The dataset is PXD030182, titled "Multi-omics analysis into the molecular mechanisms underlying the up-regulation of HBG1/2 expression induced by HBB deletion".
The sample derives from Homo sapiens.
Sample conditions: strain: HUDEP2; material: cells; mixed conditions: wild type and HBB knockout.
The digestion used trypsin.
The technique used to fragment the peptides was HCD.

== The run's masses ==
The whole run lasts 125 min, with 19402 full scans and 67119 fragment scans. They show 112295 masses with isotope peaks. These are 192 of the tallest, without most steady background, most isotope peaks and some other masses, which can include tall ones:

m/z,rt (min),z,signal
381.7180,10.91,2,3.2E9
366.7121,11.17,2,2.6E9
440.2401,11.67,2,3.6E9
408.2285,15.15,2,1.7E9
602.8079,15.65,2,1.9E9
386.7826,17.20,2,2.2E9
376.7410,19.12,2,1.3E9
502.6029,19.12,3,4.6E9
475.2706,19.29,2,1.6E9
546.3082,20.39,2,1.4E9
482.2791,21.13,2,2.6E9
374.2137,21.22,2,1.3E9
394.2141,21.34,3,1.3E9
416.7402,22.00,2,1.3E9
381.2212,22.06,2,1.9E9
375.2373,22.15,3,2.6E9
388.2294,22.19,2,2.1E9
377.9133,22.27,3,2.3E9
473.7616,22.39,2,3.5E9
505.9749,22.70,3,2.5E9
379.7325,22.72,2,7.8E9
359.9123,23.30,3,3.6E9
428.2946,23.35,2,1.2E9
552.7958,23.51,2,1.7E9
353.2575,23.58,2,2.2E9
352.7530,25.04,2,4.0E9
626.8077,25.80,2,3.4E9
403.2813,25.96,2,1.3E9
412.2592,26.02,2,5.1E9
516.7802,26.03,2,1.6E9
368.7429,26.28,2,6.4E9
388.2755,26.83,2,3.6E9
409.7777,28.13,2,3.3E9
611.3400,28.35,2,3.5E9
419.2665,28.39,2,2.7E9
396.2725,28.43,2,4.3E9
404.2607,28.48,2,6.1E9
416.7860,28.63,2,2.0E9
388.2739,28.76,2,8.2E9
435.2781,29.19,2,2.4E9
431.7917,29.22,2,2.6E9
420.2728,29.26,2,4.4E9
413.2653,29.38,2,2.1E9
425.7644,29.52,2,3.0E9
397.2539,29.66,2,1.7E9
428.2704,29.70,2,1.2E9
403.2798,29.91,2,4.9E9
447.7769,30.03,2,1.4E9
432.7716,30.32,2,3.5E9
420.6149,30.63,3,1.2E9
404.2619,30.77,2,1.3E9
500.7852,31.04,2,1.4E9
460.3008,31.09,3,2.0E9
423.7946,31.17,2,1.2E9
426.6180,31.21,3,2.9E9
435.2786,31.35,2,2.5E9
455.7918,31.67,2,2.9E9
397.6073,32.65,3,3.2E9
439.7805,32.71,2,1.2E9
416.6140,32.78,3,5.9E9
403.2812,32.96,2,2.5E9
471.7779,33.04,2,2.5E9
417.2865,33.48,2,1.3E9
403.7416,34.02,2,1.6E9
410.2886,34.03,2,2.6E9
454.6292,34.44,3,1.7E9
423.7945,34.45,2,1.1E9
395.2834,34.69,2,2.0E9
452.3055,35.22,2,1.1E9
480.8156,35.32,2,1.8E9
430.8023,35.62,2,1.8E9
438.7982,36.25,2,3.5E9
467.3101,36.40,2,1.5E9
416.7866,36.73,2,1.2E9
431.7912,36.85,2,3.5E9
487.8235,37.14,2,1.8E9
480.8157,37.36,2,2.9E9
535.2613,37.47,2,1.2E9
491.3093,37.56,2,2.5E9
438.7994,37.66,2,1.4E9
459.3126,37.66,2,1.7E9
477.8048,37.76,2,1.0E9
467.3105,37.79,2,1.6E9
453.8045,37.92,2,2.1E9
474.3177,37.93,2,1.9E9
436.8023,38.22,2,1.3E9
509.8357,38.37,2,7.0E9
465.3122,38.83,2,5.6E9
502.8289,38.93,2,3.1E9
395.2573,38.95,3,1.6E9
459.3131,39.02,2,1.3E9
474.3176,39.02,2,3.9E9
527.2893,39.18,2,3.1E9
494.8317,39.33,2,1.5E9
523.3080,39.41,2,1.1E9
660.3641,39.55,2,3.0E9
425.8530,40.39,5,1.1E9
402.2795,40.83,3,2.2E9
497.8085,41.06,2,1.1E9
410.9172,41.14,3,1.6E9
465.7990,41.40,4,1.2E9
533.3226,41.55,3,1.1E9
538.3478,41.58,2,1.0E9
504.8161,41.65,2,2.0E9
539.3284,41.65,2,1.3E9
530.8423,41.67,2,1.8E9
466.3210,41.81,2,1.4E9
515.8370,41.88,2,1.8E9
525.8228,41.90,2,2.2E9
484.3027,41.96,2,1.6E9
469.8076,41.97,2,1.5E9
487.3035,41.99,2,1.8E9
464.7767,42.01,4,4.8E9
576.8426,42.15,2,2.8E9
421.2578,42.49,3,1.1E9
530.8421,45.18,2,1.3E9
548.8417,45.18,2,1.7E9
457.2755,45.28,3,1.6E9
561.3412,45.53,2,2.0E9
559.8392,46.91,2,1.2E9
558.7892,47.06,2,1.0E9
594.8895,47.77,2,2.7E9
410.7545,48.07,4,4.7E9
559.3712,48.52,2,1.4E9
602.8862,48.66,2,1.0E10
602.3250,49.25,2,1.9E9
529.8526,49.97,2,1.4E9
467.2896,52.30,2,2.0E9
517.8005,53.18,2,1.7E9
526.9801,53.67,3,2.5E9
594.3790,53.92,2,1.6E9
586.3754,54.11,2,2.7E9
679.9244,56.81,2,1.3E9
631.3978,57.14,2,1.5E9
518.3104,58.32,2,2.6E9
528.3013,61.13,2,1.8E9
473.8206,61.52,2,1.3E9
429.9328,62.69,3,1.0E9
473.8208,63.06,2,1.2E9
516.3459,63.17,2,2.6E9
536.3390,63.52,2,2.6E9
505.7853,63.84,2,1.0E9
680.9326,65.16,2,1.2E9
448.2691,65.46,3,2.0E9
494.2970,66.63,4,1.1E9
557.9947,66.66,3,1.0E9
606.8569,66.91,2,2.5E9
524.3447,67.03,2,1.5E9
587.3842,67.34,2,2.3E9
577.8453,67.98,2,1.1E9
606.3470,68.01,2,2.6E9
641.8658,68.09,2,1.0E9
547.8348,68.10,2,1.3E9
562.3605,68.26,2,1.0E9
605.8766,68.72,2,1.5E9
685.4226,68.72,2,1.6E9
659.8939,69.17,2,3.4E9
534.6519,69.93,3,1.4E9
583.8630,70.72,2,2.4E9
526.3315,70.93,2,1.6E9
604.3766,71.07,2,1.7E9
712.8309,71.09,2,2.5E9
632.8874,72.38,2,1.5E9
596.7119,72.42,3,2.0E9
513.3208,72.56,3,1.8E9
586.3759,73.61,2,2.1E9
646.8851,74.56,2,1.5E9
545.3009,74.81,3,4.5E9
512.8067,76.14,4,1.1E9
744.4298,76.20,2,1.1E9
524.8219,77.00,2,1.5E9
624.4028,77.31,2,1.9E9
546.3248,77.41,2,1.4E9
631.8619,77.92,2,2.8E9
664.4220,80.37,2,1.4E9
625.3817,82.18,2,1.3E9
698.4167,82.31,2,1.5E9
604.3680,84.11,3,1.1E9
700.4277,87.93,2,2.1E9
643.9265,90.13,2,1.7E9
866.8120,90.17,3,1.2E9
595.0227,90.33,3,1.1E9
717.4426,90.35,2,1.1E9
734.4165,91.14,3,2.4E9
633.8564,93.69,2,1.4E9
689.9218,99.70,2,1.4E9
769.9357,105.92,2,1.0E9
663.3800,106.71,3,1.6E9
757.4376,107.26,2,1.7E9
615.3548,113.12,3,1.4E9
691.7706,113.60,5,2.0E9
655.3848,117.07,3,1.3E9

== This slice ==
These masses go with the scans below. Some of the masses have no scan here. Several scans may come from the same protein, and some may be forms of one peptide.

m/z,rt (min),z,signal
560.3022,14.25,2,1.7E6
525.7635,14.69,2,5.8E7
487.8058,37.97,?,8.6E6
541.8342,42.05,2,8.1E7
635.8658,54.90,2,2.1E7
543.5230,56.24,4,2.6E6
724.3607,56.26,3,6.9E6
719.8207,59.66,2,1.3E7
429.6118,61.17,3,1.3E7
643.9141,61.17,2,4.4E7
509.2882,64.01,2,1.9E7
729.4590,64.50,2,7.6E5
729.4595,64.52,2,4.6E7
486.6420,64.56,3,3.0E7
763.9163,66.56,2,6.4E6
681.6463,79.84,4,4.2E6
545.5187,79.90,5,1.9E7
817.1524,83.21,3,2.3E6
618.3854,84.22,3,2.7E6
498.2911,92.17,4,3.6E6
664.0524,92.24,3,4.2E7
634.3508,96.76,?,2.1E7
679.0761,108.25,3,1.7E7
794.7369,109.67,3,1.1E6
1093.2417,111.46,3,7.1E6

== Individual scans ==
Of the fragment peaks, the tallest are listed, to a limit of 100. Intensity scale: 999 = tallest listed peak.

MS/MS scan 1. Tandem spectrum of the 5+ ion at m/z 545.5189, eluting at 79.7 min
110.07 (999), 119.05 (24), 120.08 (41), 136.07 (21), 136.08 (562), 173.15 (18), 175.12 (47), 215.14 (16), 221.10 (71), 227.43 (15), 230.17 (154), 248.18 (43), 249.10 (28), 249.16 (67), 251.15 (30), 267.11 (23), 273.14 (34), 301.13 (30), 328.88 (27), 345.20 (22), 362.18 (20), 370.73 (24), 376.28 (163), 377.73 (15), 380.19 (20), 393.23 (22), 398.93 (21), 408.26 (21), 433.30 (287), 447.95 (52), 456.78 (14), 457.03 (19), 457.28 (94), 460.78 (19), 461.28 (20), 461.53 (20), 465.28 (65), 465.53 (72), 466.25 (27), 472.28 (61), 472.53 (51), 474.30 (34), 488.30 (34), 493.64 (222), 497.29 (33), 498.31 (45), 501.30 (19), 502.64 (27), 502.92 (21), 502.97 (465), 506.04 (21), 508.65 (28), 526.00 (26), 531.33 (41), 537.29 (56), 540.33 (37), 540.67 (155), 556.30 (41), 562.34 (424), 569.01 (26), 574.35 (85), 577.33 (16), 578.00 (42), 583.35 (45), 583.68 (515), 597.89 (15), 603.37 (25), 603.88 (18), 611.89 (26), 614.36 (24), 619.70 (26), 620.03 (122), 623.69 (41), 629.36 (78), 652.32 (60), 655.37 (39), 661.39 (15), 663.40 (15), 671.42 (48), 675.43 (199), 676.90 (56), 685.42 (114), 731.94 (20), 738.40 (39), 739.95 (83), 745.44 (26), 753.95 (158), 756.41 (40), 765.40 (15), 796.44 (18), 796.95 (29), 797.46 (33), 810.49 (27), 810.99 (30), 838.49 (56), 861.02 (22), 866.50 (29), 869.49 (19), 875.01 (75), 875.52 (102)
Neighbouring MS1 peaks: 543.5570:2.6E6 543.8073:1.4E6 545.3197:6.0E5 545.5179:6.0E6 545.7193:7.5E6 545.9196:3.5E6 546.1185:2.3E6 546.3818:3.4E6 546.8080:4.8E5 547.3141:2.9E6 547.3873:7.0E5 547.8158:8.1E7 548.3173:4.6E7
Peak annotations: 376.28 [y1], 433.30 [y2], 562.34 [y3], 675.43 [y4], 838.49 [y5], 345.20 [b1], 501.30 [b2], 251.15 [b2(2+)], 655.37 [b4], 611.89 [b7(2+)], 408.26 [b7(3+)], 685.42 [b8(2+)], 457.28 [b8(3+)], 753.95 [b9(2+)], 502.97 [b9(3+)], 810.49 [b10(2+)], 540.67 [b10(3+)], 875.01 [b11(2+)], 583.68 [b11(3+)], 629.36 [b12(3+)], 498.31 [b5-NH3(2+)], 603.37 [b7-NH3(2+)], 676.90 [b8-NH3(2+)], 745.44 [b9-NH3(2+)], 866.50 [b11-NH3(2+)], 249.10 [EH-H2O internal], 267.11 [EH internal], 273.14 [HY-CO internal], 301.13 [HY internal], 362.18 [HLE-H2O internal], 380.19 [HLE internal], 110.07 [immonium H], 120.08 [immonium F], 136.08 [immonium Y], 230.17 [tag ion], 810.99 [b10(2+) iso1], 875.52 [b11(2+) iso1]
Proposed sequence: (+229.16)-DRPGK(+229.16)PLFHLEHYIEGK(+229.16)
Conf.: 99%
Source protein: Eukaryotic elongation factor 2 kinase (EEF2K, O00418)

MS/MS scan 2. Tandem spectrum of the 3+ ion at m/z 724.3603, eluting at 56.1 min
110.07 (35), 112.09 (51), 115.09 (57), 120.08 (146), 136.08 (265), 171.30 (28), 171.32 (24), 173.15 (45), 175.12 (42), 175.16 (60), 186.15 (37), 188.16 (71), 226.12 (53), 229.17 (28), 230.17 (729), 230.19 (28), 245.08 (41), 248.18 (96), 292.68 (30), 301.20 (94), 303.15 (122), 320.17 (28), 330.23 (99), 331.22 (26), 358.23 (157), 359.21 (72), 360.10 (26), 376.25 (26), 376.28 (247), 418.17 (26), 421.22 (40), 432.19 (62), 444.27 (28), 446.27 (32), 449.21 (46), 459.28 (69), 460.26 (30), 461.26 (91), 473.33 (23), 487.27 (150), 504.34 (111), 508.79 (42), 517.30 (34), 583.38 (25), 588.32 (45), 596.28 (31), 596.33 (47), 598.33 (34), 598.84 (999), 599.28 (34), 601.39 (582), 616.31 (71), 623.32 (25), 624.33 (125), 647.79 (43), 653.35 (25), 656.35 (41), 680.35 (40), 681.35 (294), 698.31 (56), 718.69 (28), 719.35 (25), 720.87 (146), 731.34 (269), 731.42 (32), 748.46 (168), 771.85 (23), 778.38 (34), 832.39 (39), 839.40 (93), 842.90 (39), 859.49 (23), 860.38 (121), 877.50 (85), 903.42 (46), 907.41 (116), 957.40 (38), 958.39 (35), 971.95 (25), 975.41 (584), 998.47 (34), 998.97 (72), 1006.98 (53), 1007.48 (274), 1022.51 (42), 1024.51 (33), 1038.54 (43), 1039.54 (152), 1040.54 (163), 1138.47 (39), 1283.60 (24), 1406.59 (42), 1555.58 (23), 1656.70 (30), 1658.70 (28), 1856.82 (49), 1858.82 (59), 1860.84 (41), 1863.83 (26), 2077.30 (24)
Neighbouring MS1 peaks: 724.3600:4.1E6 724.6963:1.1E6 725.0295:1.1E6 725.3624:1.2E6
Peak annotations: 376.28 [y1], 504.34 [y2], 601.39 [y3], 301.20 [y3(2+)], 748.46 [y4], 877.50 [y5], 517.30 [y6(2+)], 598.84 [y7(2+)], 656.35 [y8(2+)], 720.87 [y9(2+)], 778.38 [y10(2+)], 842.90 [y11(2+)], 358.23 [b1], 487.27 [b2], 616.31 [b3], 731.34 [b4], 860.38 [b5], 975.41 [b6], 1138.47 [b7], 647.79 [b8(2+)], 583.38 [y3-H2O], 292.68 [y3-NH3(2+)], 859.49 [y5-H2O], 508.79 [y6-NH3(2+)], 957.40 [b6-H2O], 958.39 [b6-NH3], 1406.59 [b9-NH3], 330.23 [a1], 459.28 [a2], 588.32 [a3], 832.39 [a5], 718.69 [precursor-NH3(3+)], 226.12 [PQ internal], 245.08 [ED internal], 320.17 [YR internal], 360.10 [DED internal], 449.21 [YRE internal], 596.28 [YREF internal], 112.09 [immonium R-NH3], 120.08 [immonium F], 136.08 [immonium Y], 230.17 [tag ion]
Proposed sequence: (+229.16)-QEEDEDYREFPQK(+229.16)
Conf.: 99%
Source protein: Zinc finger protein 512 (ZNF512, Q96ME7)

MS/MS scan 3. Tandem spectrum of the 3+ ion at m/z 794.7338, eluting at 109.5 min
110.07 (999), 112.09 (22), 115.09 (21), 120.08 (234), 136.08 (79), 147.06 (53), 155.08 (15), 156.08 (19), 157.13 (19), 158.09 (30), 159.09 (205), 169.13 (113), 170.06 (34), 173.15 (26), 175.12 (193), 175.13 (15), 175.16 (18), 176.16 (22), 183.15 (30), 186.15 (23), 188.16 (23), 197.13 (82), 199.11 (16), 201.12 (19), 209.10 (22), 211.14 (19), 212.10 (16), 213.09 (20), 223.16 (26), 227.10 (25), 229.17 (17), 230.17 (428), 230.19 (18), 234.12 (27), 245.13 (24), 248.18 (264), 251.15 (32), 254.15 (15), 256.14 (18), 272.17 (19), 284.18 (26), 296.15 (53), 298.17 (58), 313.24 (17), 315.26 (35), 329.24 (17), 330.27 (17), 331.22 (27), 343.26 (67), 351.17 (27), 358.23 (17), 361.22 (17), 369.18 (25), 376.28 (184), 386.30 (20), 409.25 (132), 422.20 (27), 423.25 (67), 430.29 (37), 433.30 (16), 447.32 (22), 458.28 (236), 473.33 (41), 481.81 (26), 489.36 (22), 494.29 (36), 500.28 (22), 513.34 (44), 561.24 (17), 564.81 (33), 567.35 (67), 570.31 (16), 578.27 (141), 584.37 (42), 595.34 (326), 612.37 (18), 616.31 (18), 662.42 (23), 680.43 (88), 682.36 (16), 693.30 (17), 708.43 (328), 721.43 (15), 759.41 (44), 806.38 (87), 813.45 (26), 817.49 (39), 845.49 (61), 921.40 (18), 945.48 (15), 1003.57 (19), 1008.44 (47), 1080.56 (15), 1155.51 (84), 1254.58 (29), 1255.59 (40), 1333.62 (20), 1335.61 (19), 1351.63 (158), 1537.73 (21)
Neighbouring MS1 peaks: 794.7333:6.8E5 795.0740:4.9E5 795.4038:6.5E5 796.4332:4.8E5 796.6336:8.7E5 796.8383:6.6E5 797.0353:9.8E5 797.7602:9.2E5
Peak annotations: 175.12 [y1], 578.27 [y5], 693.30 [y6], 806.38 [y7], 921.40 [y8], 1008.44 [y9], 1155.51 [y10], 1254.58 [y11], 1351.63 [y12], 343.26 [b1], 458.28 [b2], 595.34 [b3], 298.17 [b3(2+)], 708.43 [b4], 845.49 [b5], 423.25 [b5(2+)], 564.81 [b7(2+)], 158.09 [y1-NH3], 561.24 [y5-NH3], 1333.62 [y12-H2O], 315.26 [a1], 430.29 [a2], 567.35 [a3], 680.43 [a4], 817.49 [a5], 169.13 [PV-CO internal], 197.13 [PV internal], 223.16 [HL-CO internal], 251.15 [HL internal], 110.07 [immonium H], 112.09 [immonium R-NH3], 120.08 [immonium F], 159.09 [immonium W], 230.17 [tag ion], 1255.59 [y11 iso1]
Proposed sequence: (+229.16)-LDHLHWPVFSDLDNMASR
Conf.: 99%
Source protein: Eukaryotic elongation factor 2 kinase (EEF2K, O00418)

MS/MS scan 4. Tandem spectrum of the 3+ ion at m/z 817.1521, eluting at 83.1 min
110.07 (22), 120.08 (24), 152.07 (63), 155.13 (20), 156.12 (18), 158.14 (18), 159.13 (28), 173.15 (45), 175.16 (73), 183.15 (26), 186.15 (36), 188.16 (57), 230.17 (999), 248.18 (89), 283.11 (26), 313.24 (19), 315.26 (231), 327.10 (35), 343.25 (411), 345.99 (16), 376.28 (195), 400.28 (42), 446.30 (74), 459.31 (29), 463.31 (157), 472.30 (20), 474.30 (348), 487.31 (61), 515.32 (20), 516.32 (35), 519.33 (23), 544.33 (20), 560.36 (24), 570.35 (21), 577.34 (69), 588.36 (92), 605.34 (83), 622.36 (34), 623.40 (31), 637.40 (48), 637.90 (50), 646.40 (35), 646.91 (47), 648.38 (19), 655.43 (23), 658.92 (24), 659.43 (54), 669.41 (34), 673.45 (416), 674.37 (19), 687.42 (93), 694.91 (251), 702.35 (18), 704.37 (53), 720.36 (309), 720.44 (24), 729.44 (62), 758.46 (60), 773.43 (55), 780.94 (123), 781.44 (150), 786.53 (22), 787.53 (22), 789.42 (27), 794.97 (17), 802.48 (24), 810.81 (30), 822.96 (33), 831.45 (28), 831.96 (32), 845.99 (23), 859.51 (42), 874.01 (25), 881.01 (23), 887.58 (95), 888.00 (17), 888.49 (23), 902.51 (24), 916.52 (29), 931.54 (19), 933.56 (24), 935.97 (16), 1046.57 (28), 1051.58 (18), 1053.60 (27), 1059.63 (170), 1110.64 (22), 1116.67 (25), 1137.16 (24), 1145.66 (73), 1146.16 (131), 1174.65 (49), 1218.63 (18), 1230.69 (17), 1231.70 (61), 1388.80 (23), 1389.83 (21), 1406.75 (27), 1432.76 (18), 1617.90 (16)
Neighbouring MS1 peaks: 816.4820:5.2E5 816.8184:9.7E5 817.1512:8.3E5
Peak annotations: 376.28 [y1], 463.31 [y2], 673.45 [y4], 786.53 [y5], 887.58 [y6], 1059.63 [y8], 1174.65 [y9], 794.97 [y11(2+)], 881.01 [y13(2+)], 343.25 [b1], 400.28 [b2], 487.31 [b3], 588.36 [b4], 687.42 [b5], 758.46 [b6], 859.51 [b7], 916.52 [b8], 637.40 [b9(2+)], 694.91 [b10(2+)], 780.94 [b12(2+)], 831.45 [b13(2+)], 888.00 [b14(2+)], 655.43 [y4-H2O], 570.35 [b4-H2O], 669.41 [b5-H2O], 315.26 [a1], 459.31 [a3], 560.36 [a4], 659.43 [a5], 810.81 [precursor-NH3(3+)], 230.17 [tag ion], 637.90 [b9(2+) iso1], 781.44 [b12(2+) iso1], 787.53 [y5 iso1], 831.96 [b13(2+) iso1]
Proposed sequence: (+229.16)-LGSTVATGK(+229.16)N(+0.98)GDTLPLSK(+229.16) with an M+2 precursor
Conf.: 90%
Source protein: U3 small nucleolar RNA-associated protein 4 homolog (UTP4, Q969X6)

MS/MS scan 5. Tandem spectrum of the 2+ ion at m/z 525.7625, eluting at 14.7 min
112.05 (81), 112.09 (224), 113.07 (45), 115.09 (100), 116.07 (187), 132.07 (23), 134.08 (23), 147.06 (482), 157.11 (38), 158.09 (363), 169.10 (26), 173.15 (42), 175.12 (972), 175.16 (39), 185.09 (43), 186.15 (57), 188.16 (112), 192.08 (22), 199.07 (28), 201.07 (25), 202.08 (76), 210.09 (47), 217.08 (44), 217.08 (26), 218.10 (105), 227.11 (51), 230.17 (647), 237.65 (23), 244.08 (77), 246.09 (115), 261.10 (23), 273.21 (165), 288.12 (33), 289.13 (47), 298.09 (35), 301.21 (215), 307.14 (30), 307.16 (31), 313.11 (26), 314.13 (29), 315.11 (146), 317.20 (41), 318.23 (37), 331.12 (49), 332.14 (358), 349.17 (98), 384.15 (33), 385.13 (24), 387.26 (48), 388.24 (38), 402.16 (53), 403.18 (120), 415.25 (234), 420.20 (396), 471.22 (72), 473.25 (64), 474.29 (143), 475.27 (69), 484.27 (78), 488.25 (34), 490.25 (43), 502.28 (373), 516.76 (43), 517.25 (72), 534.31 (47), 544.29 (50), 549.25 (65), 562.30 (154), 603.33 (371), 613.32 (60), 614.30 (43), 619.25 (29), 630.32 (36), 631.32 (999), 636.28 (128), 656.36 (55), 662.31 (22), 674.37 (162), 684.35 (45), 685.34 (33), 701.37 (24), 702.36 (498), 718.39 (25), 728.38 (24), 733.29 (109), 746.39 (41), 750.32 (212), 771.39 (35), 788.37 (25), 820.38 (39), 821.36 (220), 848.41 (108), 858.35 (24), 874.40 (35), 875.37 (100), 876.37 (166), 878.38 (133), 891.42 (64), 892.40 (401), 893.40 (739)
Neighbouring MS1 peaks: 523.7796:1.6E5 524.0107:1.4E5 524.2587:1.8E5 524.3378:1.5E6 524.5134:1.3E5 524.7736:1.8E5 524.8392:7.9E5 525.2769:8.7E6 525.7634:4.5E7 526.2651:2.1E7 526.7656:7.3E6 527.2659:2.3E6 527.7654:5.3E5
Peak annotations: 175.12 [y1], 349.17 [y2], 420.20 [y3], 549.25 [y4], 636.28 [y5], 750.32 [y6], 301.21 [b1], 415.25 [b2], 502.28 [b3], 631.32 [b4], 702.36 [b5], 157.11 [y1-H2O], 158.09 [y1-NH3], 332.14 [y2-NH3], 403.18 [y3-NH3], 619.25 [y5-NH3], 733.29 [y6-NH3], 484.27 [b3-H2O], 613.32 [b4-H2O], 614.30 [b4-NH3], 684.35 [b5-H2O], 685.34 [b5-NH3], 273.21 [a1], 387.26 [a2], 474.29 [a3], 603.33 [a4], 674.37 [a5], 516.76 [precursor-H2O(2+)], 517.25 [precursor-NH3(2+)], 199.07 [SE-H2O internal], 202.08 [NS internal], 217.08 [SE internal], 218.10 [AC[+71.0371]-CO internal], 246.09 [AC[+71.0371] internal], 288.12 [SEA internal], 313.11 [NSE-H2O internal], 331.12 [NSE internal], 402.16 [NSEA internal], 112.09 [immonium R-NH3], 230.17 [tag ion]
Proposed sequence: [+229.1629]-ANSEAC[+71.0371]R
Conf.: 90%
Source protein: Bone marrow stromal antigen 2 (BST2, Q10589)

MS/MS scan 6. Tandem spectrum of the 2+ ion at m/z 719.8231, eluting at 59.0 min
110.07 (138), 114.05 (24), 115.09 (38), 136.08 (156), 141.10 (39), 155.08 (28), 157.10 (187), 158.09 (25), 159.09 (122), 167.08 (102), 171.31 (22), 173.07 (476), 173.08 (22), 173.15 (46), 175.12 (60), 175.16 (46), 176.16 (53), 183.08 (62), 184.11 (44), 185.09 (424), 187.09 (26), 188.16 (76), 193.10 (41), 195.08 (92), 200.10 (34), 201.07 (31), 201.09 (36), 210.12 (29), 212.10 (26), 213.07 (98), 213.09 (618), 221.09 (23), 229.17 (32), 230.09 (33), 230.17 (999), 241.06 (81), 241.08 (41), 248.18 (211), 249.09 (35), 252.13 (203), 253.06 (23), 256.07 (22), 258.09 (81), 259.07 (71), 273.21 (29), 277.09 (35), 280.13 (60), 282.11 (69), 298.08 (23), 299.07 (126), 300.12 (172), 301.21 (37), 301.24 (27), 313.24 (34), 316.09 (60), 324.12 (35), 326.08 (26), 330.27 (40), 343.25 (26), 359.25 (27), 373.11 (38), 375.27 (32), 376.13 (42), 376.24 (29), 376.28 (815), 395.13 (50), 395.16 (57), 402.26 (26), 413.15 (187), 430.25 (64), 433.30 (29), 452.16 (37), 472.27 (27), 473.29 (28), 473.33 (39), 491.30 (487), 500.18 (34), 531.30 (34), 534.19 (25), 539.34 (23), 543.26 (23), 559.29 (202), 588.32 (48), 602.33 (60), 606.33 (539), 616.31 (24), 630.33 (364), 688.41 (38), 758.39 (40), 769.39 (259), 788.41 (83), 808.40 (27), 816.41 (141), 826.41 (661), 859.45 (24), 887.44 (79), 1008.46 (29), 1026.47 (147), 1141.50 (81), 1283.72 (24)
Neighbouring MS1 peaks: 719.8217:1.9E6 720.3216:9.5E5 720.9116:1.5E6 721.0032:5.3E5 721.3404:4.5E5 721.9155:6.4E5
Peak annotations: 301.21 [b1], 430.25 [b2], 559.29 [b3], 630.33 [b4], 816.41 [b5], 887.44 [b6], 534.19 [y4-H2O], 273.21 [a1], 402.26 [a2], 531.30 [a3], 602.33 [a4], 788.41 [a5], 859.45 [a6], 159.09 [immonium W], 230.17 [tag ion]
Proposed sequence: (+229.16)-AEEAWAQM(+15.99)EE
Conf.: 90%
Source protein: Eukaryotic elongation factor 2 kinase (EEF2K, O00418)

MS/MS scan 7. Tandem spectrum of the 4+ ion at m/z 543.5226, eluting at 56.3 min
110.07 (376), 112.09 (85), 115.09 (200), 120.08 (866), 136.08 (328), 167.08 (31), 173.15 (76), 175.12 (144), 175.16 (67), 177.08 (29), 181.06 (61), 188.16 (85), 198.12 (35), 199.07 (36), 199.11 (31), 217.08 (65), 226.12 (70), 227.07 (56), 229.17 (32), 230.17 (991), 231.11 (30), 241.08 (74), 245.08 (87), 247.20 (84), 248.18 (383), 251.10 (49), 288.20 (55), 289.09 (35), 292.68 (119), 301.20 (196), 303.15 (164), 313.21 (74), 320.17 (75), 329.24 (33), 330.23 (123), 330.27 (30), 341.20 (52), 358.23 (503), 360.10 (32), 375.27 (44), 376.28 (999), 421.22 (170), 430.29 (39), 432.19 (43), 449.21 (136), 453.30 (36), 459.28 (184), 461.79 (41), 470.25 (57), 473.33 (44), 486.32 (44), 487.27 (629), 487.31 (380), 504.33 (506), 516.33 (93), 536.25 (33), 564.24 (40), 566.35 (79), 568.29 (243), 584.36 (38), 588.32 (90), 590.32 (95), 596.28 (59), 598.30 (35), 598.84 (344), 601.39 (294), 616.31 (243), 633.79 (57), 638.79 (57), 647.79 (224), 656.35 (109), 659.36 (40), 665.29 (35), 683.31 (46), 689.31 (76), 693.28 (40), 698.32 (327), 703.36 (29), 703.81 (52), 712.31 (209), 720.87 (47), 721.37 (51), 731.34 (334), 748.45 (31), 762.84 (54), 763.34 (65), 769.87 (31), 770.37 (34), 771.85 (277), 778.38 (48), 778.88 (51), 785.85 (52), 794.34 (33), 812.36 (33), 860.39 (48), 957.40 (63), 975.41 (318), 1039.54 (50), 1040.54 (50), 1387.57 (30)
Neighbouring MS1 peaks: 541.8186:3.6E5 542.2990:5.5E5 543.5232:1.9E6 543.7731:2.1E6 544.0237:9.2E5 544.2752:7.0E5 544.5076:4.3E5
The same neutral mass as scan 2, at another charge and at about the same time. Recurring here: scan 2's y2, y3, y3(2+), y4, y7(2+), y8(2+), y9(2+) and y10(2+).
Peak annotations: 376.28 [y1], 504.33 [y2], 601.39 [y3], 301.20 [y3(2+)], 748.45 [y4], 598.84 [y7(2+)], 656.35 [y8(2+)], 720.87 [y9(2+)], 778.38 [y10(2+)], 358.23 [b1], 487.27 [b2], 616.31 [b3], 731.34 [b4], 860.39 [b5], 975.41 [b6], 647.79 [b8(2+)], 712.31 [b9(2+)], 785.85 [b10(2+)], 486.32 [y2-H2O], 487.31 [y2-NH3], 584.36 [y3-NH3], 292.68 [y3-NH3(2+)], 590.32 [y7-NH3(2+)], 769.87 [y10-NH3(2+)], 470.25 [b2-NH3], 957.40 [b6-H2O], 638.79 [b8-H2O(2+)], 330.23 [a1], 459.28 [a2], 588.32 [a3], 198.12 [PQ-CO internal], 217.08 [ED-CO internal], 226.12 [PQ internal], 227.07 [ED-H2O internal], 245.08 [ED internal], 320.17 [YR internal], 360.10 [DED internal], 449.21 [YRE internal], 564.24 [EDYR internal], 596.28 [YREF internal], 112.09 [immonium R-NH3], 120.08 [immonium F], 136.08 [immonium Y], 230.17 [tag ion], 721.37 [y9(2+) iso1], 770.37 [y10-NH3(2+) iso1], 778.88 [y10(2+) iso1]
Proposed sequence: (+229.16)-QEEDEDYREFPQK(+229.16)
Conf.: 99%
Source protein: Zinc finger protein 512 (ZNF512, Q96ME7)

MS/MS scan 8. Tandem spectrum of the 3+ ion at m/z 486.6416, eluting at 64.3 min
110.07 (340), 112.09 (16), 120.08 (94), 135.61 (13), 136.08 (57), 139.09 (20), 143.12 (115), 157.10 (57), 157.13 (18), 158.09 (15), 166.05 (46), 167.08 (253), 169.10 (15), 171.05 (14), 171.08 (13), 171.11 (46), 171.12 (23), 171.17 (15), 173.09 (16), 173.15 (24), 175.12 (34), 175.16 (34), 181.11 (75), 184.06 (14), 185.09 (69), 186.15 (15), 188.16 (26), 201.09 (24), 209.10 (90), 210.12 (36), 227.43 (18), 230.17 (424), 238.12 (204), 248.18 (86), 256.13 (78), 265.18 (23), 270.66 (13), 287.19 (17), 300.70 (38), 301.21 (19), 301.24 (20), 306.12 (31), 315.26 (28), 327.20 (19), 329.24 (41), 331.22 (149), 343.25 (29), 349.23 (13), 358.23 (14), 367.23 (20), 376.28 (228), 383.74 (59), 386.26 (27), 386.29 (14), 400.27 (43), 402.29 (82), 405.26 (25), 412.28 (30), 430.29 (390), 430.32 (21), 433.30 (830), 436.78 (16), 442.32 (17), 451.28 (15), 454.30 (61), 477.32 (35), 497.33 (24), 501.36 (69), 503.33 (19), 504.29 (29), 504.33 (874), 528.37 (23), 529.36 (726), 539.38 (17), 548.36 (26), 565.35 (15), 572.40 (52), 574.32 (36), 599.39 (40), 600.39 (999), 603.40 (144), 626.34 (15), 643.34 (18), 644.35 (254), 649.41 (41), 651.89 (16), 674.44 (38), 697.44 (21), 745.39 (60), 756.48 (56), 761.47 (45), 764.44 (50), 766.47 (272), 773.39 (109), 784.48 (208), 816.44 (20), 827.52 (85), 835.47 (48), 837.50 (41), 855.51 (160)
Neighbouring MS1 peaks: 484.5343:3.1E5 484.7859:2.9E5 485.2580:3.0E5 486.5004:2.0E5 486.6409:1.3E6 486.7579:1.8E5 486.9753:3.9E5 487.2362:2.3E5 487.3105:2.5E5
Peak annotations: 376.28 [y1], 433.30 [y2], 504.33 [y3], 603.40 [y4], 674.44 [y5], 761.47 [y6], 331.22 [b1], 430.29 [b2], 529.36 [b3], 600.39 [b4], 697.44 [b5], 784.48 [b6], 855.51 [b7], 412.28 [b2-H2O], 766.47 [b6-H2O], 837.50 [b7-H2O], 402.29 [a2], 501.36 [a3], 572.40 [a4], 756.48 [a6], 827.52 [a7], 143.12 [VA-CO internal], 157.10 [PS-CO internal], 167.08 [PS-H2O internal], 169.10 [AP internal], 171.11 [VA internal], 185.09 [PS internal], 238.12 [APS-H2O internal], 256.13 [APS internal], 230.17 [tag ion]
Proposed sequence: (+229.16)-TVVAPSAVAGK(+229.16)
Conf.: 99%
Source protein: NADH dehydrogenase [ubiquinone] 1 beta subcomplex subunit 11, mitochondrial (NDUFB11, Q9NX14)

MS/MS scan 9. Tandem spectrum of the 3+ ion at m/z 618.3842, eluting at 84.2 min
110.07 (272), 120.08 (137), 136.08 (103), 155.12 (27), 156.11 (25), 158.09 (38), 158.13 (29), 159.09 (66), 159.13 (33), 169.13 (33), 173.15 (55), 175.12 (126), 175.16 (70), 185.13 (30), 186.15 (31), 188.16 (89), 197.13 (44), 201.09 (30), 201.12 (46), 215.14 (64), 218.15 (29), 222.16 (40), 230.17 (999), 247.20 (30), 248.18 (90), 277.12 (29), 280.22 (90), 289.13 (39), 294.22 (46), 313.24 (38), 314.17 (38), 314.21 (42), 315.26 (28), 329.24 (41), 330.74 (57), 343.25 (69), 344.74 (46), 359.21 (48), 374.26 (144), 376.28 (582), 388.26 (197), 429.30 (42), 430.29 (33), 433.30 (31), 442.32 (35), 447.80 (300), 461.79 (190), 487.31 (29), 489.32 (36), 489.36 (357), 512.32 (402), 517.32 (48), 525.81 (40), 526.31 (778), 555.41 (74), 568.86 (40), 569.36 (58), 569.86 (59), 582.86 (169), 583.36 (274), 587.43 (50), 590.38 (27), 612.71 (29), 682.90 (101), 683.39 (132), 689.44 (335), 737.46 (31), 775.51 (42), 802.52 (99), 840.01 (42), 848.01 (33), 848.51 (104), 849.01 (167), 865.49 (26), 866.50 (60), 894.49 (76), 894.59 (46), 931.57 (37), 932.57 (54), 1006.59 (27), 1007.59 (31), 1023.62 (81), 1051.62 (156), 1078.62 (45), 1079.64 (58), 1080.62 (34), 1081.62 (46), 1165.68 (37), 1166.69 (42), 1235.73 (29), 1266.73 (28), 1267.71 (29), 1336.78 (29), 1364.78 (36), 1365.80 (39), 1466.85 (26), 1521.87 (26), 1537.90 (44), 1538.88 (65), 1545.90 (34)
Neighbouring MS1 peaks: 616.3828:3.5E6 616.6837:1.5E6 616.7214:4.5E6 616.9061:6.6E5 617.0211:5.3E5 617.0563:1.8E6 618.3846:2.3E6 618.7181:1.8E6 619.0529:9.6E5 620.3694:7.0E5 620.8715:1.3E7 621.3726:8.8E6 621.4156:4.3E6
Peak annotations: 376.28 [y1], 489.36 [y2], 689.44 [y4], 802.52 [y5], 931.57 [y6], 1266.73 [y9], 587.43 [b1], 294.22 [b1(2+)], 344.74 [b2(2+)], 775.51 [b3], 388.26 [b3(2+)], 461.79 [b4(2+)], 1051.62 [b5], 526.31 [b5(2+)], 582.86 [b6(2+)], 1235.73 [b7], 1364.78 [b8], 682.90 [b8(2+)], 517.32 [b5-H2O(2+)], 1023.62 [a5], 612.71 [precursor-NH3(3+)], 314.17 [EIA internal], 120.08 [immonium F], 230.17 [tag ion], 683.39 [b8(2+) iso1], 1365.80 [b8 iso1]
Proposed sequence: (+229.16)-K(+229.16)TSFEIAELK(+229.16)
Conf.: 99%
Source protein: YEATS domain-containing protein 4 (YEATS4, O95619)

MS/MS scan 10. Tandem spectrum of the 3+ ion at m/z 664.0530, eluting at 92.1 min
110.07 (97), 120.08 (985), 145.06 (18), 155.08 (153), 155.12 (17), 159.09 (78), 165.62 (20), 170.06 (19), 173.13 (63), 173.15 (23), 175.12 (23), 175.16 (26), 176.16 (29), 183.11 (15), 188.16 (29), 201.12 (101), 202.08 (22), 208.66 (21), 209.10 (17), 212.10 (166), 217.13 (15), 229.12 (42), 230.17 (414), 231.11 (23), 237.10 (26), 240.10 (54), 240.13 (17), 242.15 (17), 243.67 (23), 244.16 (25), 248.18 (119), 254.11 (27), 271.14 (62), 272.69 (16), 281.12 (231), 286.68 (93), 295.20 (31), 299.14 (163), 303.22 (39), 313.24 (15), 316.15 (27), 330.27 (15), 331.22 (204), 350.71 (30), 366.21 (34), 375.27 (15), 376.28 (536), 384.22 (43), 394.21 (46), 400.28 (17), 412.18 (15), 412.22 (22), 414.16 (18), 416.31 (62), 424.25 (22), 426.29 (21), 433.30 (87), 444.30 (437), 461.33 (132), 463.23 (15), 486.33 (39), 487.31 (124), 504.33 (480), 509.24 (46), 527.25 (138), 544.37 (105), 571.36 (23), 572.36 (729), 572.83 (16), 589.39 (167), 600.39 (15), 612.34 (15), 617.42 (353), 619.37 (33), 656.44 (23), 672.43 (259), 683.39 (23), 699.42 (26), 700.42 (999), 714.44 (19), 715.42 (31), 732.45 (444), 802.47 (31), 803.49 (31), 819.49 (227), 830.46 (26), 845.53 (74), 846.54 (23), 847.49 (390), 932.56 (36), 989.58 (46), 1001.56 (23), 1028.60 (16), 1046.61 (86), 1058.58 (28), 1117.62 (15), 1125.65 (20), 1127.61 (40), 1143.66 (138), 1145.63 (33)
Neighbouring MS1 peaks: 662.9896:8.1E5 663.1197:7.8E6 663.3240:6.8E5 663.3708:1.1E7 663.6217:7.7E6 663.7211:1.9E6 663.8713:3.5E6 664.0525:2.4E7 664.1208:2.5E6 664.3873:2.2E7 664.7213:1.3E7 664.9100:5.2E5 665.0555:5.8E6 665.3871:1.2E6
Peak annotations: 376.28 [y1], 504.33 [y2], 617.42 [y3], 732.45 [y4], 845.53 [y5], 932.56 [y6], 989.58 [y7], 1046.61 [y8], 1143.66 [y9], 830.46 [y13(2+)], 331.22 [b1], 444.30 [b2], 572.36 [b3], 700.42 [b4], 847.49 [b5], 1001.56 [b7], 1058.58 [b8], 486.33 [y2-H2O], 487.31 [y2-NH3], 244.16 [y2-NH3(2+)], 600.39 [y3-NH3], 714.44 [y4-H2O], 715.42 [y4-NH3], 1028.60 [y8-H2O], 1125.65 [y9-H2O], 426.29 [b2-H2O], 683.39 [b4-NH3], 1127.61 [b9-H2O], 303.22 [a1], 416.31 [a2], 544.37 [a3], 672.43 [a4], 819.49 [a5], 145.06 [GS internal], 155.08 [PG internal], 173.13 [SI-CO internal], 183.11 [SI-H2O internal], 201.12 [SI internal], 202.08 [GGS internal], 212.10 [PGG internal], 229.12 [ID internal], 242.15 [LQ internal], 299.14 [PGGS internal], 316.15 [SID internal], 412.22 [PGGSI internal], 527.25 [PGGSID internal], 120.08 [immonium F], 230.17 [tag ion]
Proposed sequence: (+229.16)-TLQQFPGGSIDLQK(+229.16)
Conf.: 99%
Source protein: Ethylmalonyl-CoA decarboxylase (ECHDC1, Q9NTX5)

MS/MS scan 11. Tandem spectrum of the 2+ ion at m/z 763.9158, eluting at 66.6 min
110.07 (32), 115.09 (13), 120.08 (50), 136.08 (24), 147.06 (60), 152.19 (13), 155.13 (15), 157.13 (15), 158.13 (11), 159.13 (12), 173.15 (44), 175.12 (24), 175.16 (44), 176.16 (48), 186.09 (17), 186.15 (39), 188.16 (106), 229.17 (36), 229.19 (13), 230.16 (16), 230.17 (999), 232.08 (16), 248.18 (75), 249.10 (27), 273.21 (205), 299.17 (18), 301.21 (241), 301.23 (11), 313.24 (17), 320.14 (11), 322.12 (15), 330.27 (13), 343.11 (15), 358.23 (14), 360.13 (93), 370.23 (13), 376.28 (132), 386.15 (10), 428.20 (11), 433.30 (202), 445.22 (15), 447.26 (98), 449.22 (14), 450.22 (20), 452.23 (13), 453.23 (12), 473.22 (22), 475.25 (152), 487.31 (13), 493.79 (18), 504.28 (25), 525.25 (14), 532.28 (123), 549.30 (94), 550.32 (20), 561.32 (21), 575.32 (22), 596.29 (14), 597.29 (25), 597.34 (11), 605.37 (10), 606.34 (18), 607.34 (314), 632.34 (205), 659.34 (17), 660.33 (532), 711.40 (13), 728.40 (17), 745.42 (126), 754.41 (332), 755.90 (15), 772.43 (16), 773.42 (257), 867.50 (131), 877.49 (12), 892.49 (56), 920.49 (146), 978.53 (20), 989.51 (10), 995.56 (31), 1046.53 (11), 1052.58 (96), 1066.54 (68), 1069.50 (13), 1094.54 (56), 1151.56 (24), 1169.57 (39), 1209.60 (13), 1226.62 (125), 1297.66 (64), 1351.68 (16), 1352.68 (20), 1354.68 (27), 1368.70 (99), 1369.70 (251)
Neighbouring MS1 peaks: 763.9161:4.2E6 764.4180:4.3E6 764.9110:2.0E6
Peak annotations: 376.28 [y1], 433.30 [y2], 607.34 [y3], 754.41 [y4], 867.50 [y5], 995.56 [y6], 1052.58 [y7], 1226.62 [y8], 301.21 [b1], 475.25 [b2], 532.28 [b3], 660.33 [b4], 773.42 [b5], 920.49 [b6], 1094.54 [b7], 1151.56 [b8], 978.53 [y6-NH3], 1209.60 [y8-NH3], 273.21 [a1], 447.26 [a2], 504.28 [a3], 632.34 [a4], 745.42 [a5], 892.49 [a6], 1066.54 [a7], 186.09 [GQ internal], 232.08 [C[+71.0371]G internal], 299.17 [GQI internal], 322.12 [FC[+71.0371] internal], 360.13 [C[+71.0371]GQ internal], 473.22 [C[+71.0371]GQI internal], 120.08 [immonium F], 230.17 [tag ion]
Proposed sequence: [+229.1629]-AC[+71.0371]GQIFC[+71.0371]GK[+229.1629]
Conf.: 90%
Source protein: Hepatocyte growth factor-regulated tyrosine kinase substrate (HGS, O14964)

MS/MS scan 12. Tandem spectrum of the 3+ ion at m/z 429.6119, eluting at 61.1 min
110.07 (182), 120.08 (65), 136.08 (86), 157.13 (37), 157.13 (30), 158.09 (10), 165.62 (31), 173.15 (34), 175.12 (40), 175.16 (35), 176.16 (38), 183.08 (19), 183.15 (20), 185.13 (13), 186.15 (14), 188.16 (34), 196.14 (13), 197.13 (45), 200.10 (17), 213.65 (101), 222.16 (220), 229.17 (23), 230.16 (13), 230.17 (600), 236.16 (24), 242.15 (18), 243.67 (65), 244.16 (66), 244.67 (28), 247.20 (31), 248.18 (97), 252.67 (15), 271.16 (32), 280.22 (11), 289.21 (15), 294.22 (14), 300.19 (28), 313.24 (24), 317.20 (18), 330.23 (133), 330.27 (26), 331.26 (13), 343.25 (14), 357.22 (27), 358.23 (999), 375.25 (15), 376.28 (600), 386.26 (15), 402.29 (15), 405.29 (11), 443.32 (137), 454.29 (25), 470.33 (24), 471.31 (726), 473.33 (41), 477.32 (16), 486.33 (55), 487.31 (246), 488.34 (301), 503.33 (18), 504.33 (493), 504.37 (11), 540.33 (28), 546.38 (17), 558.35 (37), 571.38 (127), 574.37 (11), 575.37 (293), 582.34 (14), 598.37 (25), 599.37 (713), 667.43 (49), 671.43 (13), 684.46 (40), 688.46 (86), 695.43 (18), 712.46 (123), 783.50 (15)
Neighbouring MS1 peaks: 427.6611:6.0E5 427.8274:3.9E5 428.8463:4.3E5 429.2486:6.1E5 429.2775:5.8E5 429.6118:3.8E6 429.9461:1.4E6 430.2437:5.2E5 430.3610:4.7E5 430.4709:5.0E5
Peak annotations: 376.28 [y1], 504.33 [y2], 252.67 [y2(2+)], 575.37 [y3], 688.46 [y4], 358.23 [b1], 471.31 [b2], 599.37 [b3], 712.46 [b4], 783.50 [b5], 486.33 [y2-H2O], 487.31 [y2-NH3], 244.16 [y2-NH3(2+)], 558.35 [y3-NH3], 671.43 [y4-NH3], 454.29 [b2-NH3], 582.34 [b3-NH3], 695.43 [b4-NH3], 330.23 [a1], 443.32 [a2], 571.38 [a3], 684.46 [a4], 157.13 [LA-CO internal], 185.13 [LA internal], 200.10 [AQ internal], 242.15 [IQ internal], 230.17 [tag ion]
Proposed sequence: (+229.16)-QIQLAQK(+229.16)
Conf.: 99%
Source protein: Hepatocyte growth factor-regulated tyrosine kinase substrate (HGS, O14964)

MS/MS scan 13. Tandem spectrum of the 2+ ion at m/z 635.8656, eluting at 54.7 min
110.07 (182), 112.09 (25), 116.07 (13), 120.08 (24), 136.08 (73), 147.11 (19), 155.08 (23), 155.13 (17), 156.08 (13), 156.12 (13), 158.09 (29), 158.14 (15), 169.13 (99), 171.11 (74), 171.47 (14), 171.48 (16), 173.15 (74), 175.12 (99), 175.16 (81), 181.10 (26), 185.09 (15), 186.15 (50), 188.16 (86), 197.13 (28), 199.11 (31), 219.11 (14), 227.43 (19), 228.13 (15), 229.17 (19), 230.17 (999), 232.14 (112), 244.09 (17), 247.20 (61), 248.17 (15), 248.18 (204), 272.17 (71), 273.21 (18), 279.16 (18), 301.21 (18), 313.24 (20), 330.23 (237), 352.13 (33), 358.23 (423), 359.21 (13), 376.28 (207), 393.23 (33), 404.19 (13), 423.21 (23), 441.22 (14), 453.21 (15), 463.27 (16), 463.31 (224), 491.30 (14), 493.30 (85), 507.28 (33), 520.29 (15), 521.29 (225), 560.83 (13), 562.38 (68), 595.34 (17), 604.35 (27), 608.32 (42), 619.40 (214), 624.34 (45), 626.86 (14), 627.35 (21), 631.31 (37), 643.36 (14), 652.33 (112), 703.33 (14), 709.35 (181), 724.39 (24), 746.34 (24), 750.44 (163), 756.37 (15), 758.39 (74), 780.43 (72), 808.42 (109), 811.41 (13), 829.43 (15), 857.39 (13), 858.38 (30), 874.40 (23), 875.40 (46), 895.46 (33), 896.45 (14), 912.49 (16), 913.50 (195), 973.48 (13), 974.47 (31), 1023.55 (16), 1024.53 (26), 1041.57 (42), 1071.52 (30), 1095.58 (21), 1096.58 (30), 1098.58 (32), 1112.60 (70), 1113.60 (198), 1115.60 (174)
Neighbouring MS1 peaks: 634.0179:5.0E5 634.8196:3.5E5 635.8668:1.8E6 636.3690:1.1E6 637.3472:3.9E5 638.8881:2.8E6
Peak annotations: 376.28 [y1], 463.31 [y2], 562.38 [y3], 619.40 [y4], 750.44 [y5], 913.50 [y6], 358.23 [b1], 521.29 [b2], 652.33 [b3], 709.35 [b4], 808.42 [b5], 895.46 [b6], 330.23 [a1], 493.30 [a2], 624.34 [a3], 780.43 [a5], 626.86 [precursor-H2O(2+)], 627.35 [precursor-NH3(2+)], 352.13 [YMG internal], 136.08 [immonium Y], 230.17 [tag ion]
Proposed sequence: (+229.16)-QYMGVSK(+229.16)
Conf.: 99%
Source protein: U3 small nucleolar RNA-associated protein 4 homolog (UTP4, Q969X6)

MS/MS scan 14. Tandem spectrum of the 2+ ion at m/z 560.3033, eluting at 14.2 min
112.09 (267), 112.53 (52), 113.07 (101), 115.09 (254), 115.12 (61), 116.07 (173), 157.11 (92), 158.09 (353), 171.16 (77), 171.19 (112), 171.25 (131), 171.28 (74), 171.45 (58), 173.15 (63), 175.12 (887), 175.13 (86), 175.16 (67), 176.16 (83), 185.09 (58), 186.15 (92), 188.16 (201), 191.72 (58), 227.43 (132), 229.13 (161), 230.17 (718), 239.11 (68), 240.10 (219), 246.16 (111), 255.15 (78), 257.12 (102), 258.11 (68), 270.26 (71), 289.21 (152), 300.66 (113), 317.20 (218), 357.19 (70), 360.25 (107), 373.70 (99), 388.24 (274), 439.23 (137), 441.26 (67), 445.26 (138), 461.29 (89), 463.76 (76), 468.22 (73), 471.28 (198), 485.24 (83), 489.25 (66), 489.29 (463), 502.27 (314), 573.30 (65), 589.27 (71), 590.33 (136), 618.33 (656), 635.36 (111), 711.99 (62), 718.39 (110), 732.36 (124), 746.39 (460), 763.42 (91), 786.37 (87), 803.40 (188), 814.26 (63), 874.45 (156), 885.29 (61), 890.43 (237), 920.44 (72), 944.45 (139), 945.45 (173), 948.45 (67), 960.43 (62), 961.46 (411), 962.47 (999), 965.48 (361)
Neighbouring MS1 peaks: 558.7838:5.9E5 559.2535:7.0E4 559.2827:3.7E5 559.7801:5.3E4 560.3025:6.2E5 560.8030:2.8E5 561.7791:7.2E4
Peak annotations: 175.12 [y1], 246.16 [y2], 502.27 [y4], 732.36 [y6], 803.40 [y7], 317.20 [b1], 388.24 [b2], 489.29 [b3], 618.33 [b4], 746.39 [b5], 874.45 [b6], 157.11 [y1-H2O], 158.09 [y1-NH3], 229.13 [y2-NH3], 357.19 [y3-NH3], 485.24 [y4-NH3], 786.37 [y7-NH3], 471.28 [b3-H2O], 289.21 [a1], 360.25 [a2], 461.29 [a3], 590.33 [a4], 718.39 [a5], 240.10 [EQ-H2O internal], 257.12 [QQ internal], 258.11 [EQ internal], 112.09 [immonium R-NH3], 230.17 [tag ion]
Proposed sequence: (+229.16)-SATEQQAR
Conf.: 99%
Source protein: Disks large homolog 5 (DLG5, Q8TDM6)

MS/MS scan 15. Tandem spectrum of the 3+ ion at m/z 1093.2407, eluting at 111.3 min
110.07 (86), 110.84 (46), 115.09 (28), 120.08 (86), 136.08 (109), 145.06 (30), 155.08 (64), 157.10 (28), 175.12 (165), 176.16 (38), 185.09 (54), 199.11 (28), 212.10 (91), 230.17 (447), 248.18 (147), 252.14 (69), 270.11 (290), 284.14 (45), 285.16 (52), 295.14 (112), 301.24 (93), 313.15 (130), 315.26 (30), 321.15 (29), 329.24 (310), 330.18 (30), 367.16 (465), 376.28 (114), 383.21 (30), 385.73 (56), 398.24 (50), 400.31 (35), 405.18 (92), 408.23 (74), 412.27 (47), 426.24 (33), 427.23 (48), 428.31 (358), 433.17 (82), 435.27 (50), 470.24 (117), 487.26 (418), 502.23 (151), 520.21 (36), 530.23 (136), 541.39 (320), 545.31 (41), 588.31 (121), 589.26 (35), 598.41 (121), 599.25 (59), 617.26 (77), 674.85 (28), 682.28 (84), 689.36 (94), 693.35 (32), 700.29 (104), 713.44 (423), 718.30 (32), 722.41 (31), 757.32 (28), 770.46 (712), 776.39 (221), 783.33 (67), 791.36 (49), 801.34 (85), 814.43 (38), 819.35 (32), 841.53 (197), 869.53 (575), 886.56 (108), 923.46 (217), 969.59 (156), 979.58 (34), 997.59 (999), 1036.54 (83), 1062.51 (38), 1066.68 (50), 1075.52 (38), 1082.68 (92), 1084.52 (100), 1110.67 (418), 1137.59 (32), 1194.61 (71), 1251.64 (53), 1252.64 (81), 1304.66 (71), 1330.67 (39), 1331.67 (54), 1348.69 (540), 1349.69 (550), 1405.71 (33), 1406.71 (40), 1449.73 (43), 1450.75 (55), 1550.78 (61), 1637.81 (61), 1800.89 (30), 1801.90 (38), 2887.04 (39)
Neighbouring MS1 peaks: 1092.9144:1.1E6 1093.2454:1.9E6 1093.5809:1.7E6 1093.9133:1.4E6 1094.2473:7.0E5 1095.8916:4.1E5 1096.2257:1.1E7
Peak annotations: 175.12 [y1], 487.26 [y5], 588.31 [y6], 689.36 [y7], 776.39 [y8], 923.46 [y9], 1036.54 [y10], 1137.59 [y11], 1194.61 [y12], 1251.64 [y13], 1348.69 [y14], 674.85 [y14(2+)], 1449.73 [y15], 1550.78 [y16], 1637.81 [y17], 1800.89 [y18], 329.24 [b1], 428.31 [b2], 541.39 [b3], 598.41 [b4], 713.44 [b5], 770.46 [b6], 869.53 [b7], 997.59 [b8], 1110.67 [b9], 470.24 [y5-NH3], 1330.67 [y14-H2O], 1331.67 [y14-NH3], 979.58 [b8-H2O], 301.24 [a1], 400.31 [a2], 841.53 [a7], 969.59 [a8], 1082.68 [a9], 155.08 [PG internal], 157.10 [GV internal], 199.11 [TP internal], 212.10 [PGG internal], 252.14 [PPG internal], 270.11 [PGD internal], 285.16 [GVQ internal], 313.15 [TPGG internal], 367.16 [PPGD internal], 398.24 [GVQL internal], 426.24 [PGGTL internal], 433.17 [PGDY internal], 520.21 [PGDYS internal], 530.23 [PPGDY internal], 617.26 [PPGDYS internal], 120.08 [immonium F], 136.08 [immonium Y], 230.17 [tag ion], 1252.64 [y13 iso1], 1349.69 [y14 iso1], 1450.75 [y15 iso1], 1801.90 [y18 iso1]
Proposed sequence: (+229.16)-VVLGDGVQLPPGDYSTTPGGTLFSTTPGGTR with an M+1 precursor
Conf.: 99%
Source protein: Eukaryotic translation initiation factor 4E-binding protein 1 (EIF4EBP1, Q13541)

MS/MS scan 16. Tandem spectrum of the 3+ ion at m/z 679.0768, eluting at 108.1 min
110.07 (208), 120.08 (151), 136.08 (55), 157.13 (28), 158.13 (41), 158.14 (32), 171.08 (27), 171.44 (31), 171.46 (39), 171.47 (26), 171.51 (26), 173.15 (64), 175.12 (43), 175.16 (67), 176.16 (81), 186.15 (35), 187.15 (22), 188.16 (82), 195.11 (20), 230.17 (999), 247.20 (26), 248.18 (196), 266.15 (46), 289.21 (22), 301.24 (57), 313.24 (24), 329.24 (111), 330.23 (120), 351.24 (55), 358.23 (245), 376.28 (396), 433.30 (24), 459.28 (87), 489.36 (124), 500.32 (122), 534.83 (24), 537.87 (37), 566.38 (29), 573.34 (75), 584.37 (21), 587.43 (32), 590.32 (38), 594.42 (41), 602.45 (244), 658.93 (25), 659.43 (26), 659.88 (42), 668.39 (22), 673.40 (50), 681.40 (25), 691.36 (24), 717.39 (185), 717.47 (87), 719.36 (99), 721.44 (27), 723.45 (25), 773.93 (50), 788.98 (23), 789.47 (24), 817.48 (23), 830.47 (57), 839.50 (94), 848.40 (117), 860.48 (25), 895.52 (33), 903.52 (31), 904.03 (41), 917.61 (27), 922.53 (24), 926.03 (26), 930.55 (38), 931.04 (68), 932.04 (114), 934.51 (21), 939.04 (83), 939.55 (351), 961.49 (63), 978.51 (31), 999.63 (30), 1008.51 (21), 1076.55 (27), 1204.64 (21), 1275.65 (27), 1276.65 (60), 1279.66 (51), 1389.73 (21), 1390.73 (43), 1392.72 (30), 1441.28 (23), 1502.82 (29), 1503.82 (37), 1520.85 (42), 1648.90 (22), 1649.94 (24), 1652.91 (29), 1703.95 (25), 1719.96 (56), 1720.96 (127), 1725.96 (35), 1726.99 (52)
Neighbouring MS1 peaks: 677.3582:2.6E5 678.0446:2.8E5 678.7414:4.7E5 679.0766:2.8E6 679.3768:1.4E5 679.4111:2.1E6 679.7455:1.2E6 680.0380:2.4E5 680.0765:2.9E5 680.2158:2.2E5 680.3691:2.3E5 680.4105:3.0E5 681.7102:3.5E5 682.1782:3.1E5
Peak annotations: 376.28 [y1], 489.36 [y2], 602.45 [y3], 717.47 [y4], 537.87 [y5(2+)], 594.42 [y6(2+)], 658.93 [y7(2+)], 723.45 [y8(2+)], 788.98 [y9(2+)], 839.50 [y10(2+)], 358.23 [b1], 459.28 [b2], 590.32 [b3], 719.36 [b4], 848.40 [b5], 961.49 [b6], 659.88 [b7(2+)], 717.39 [b8(2+)], 773.93 [b9(2+)], 830.47 [b10(2+)], 330.23 [a1], 691.36 [a4], 673.40 [precursor-NH3(3+)], 230.17 [tag ion]
Proposed sequence: (+229.16)-QTMEELK(+229.16)DLLK(+229.16)
Conf.: 99%
Source protein: Hepatocyte growth factor-regulated tyrosine kinase substrate (HGS, O14964)

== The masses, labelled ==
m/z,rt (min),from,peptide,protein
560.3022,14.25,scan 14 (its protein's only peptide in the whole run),(+229.16)-SATEQQAR,DLG5 (rests on one peptide)
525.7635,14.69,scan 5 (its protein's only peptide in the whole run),[+229.1629]-ANSEAC[+71.0371]R,BST2 (rests on one peptide)
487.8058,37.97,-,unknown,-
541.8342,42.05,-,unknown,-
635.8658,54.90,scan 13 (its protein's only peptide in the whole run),(+229.16)-QYMGVSK(+229.16),UTP4 (rests on one peptide)
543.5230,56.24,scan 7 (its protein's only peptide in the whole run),(+229.16)-QEEDEDYREFPQK(+229.16),ZNF512 (rests on one peptide)
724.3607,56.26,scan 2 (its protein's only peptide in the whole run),(+229.16)-QEEDEDYREFPQK(+229.16),ZNF512 (rests on one peptide)
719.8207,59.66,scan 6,(+229.16)-AEEAWAQM(+15.99)EE,EEF2K
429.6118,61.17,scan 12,(+229.16)-QIQLAQK(+229.16),HGS
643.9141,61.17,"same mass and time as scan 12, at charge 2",(+229.16)-QIQLAQK(+229.16),HGS
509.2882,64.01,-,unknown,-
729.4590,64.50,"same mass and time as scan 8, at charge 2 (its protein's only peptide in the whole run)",(+229.16)-TVVAPSAVAGK(+229.16),NDUFB11 (rests on one peptide)
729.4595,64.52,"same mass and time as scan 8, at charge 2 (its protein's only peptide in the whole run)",(+229.16)-TVVAPSAVAGK(+229.16),NDUFB11 (rests on one peptide)
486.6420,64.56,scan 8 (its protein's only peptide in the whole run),(+229.16)-TVVAPSAVAGK(+229.16),NDUFB11 (rests on one peptide)
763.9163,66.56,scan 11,[+229.1629]-AC[+71.0371]GQIFC[+71.0371]GK[+229.1629],HGS
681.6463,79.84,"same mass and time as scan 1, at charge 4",(+229.16)-DRPGK(+229.16)PLFHLEHYIEGK(+229.16),EEF2K
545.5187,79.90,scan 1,(+229.16)-DRPGK(+229.16)PLFHLEHYIEGK(+229.16),EEF2K
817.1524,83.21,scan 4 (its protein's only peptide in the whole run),(+229.16)-LGSTVATGK(+229.16)N(+0.98)GDTLPLSK(+229.16) with an M+2 precursor,UTP4 (rests on one peptide)
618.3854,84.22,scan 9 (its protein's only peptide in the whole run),(+229.16)-K(+229.16)TSFEIAELK(+229.16),YEATS4 (rests on one peptide)
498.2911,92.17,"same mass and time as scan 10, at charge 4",(+229.16)-TLQQFPGGSIDLQK(+229.16),ECHDC1
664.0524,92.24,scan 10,(+229.16)-TLQQFPGGSIDLQK(+229.16),ECHDC1
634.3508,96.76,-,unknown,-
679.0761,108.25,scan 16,(+229.16)-QTMEELK(+229.16)DLLK(+229.16),HGS
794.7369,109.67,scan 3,(+229.16)-LDHLHWPVFSDLDNMASR,EEF2K
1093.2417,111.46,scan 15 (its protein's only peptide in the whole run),(+229.16)-VVLGDGVQLPPGDYSTTPGGTLFSTTPGGTR with an M+1 precursor,EIF4EBP1 (rests on one peptide)

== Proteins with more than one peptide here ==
- Scans 1, 3 and 6: 3 peptides of Eukaryotic elongation factor 2 kinase (EEF2K, O00418). These scans cover residues 219-235, 407-424 and 716-725 of its 725 residues.
- Scans 4 and 13: 2 peptides of U3 small nucleolar RNA-associated protein 4 homolog (UTP4, Q969X6). These scans cover residues 187-193 and 360-377 of its 686 residues.
- Scans 11, 12 and 16: 3 peptides of Hepatocyte growth factor-regulated tyrosine kinase substrate (HGS, O14964). These scans cover residues 87-97, 184-192 and 507-513 of its 777 residues.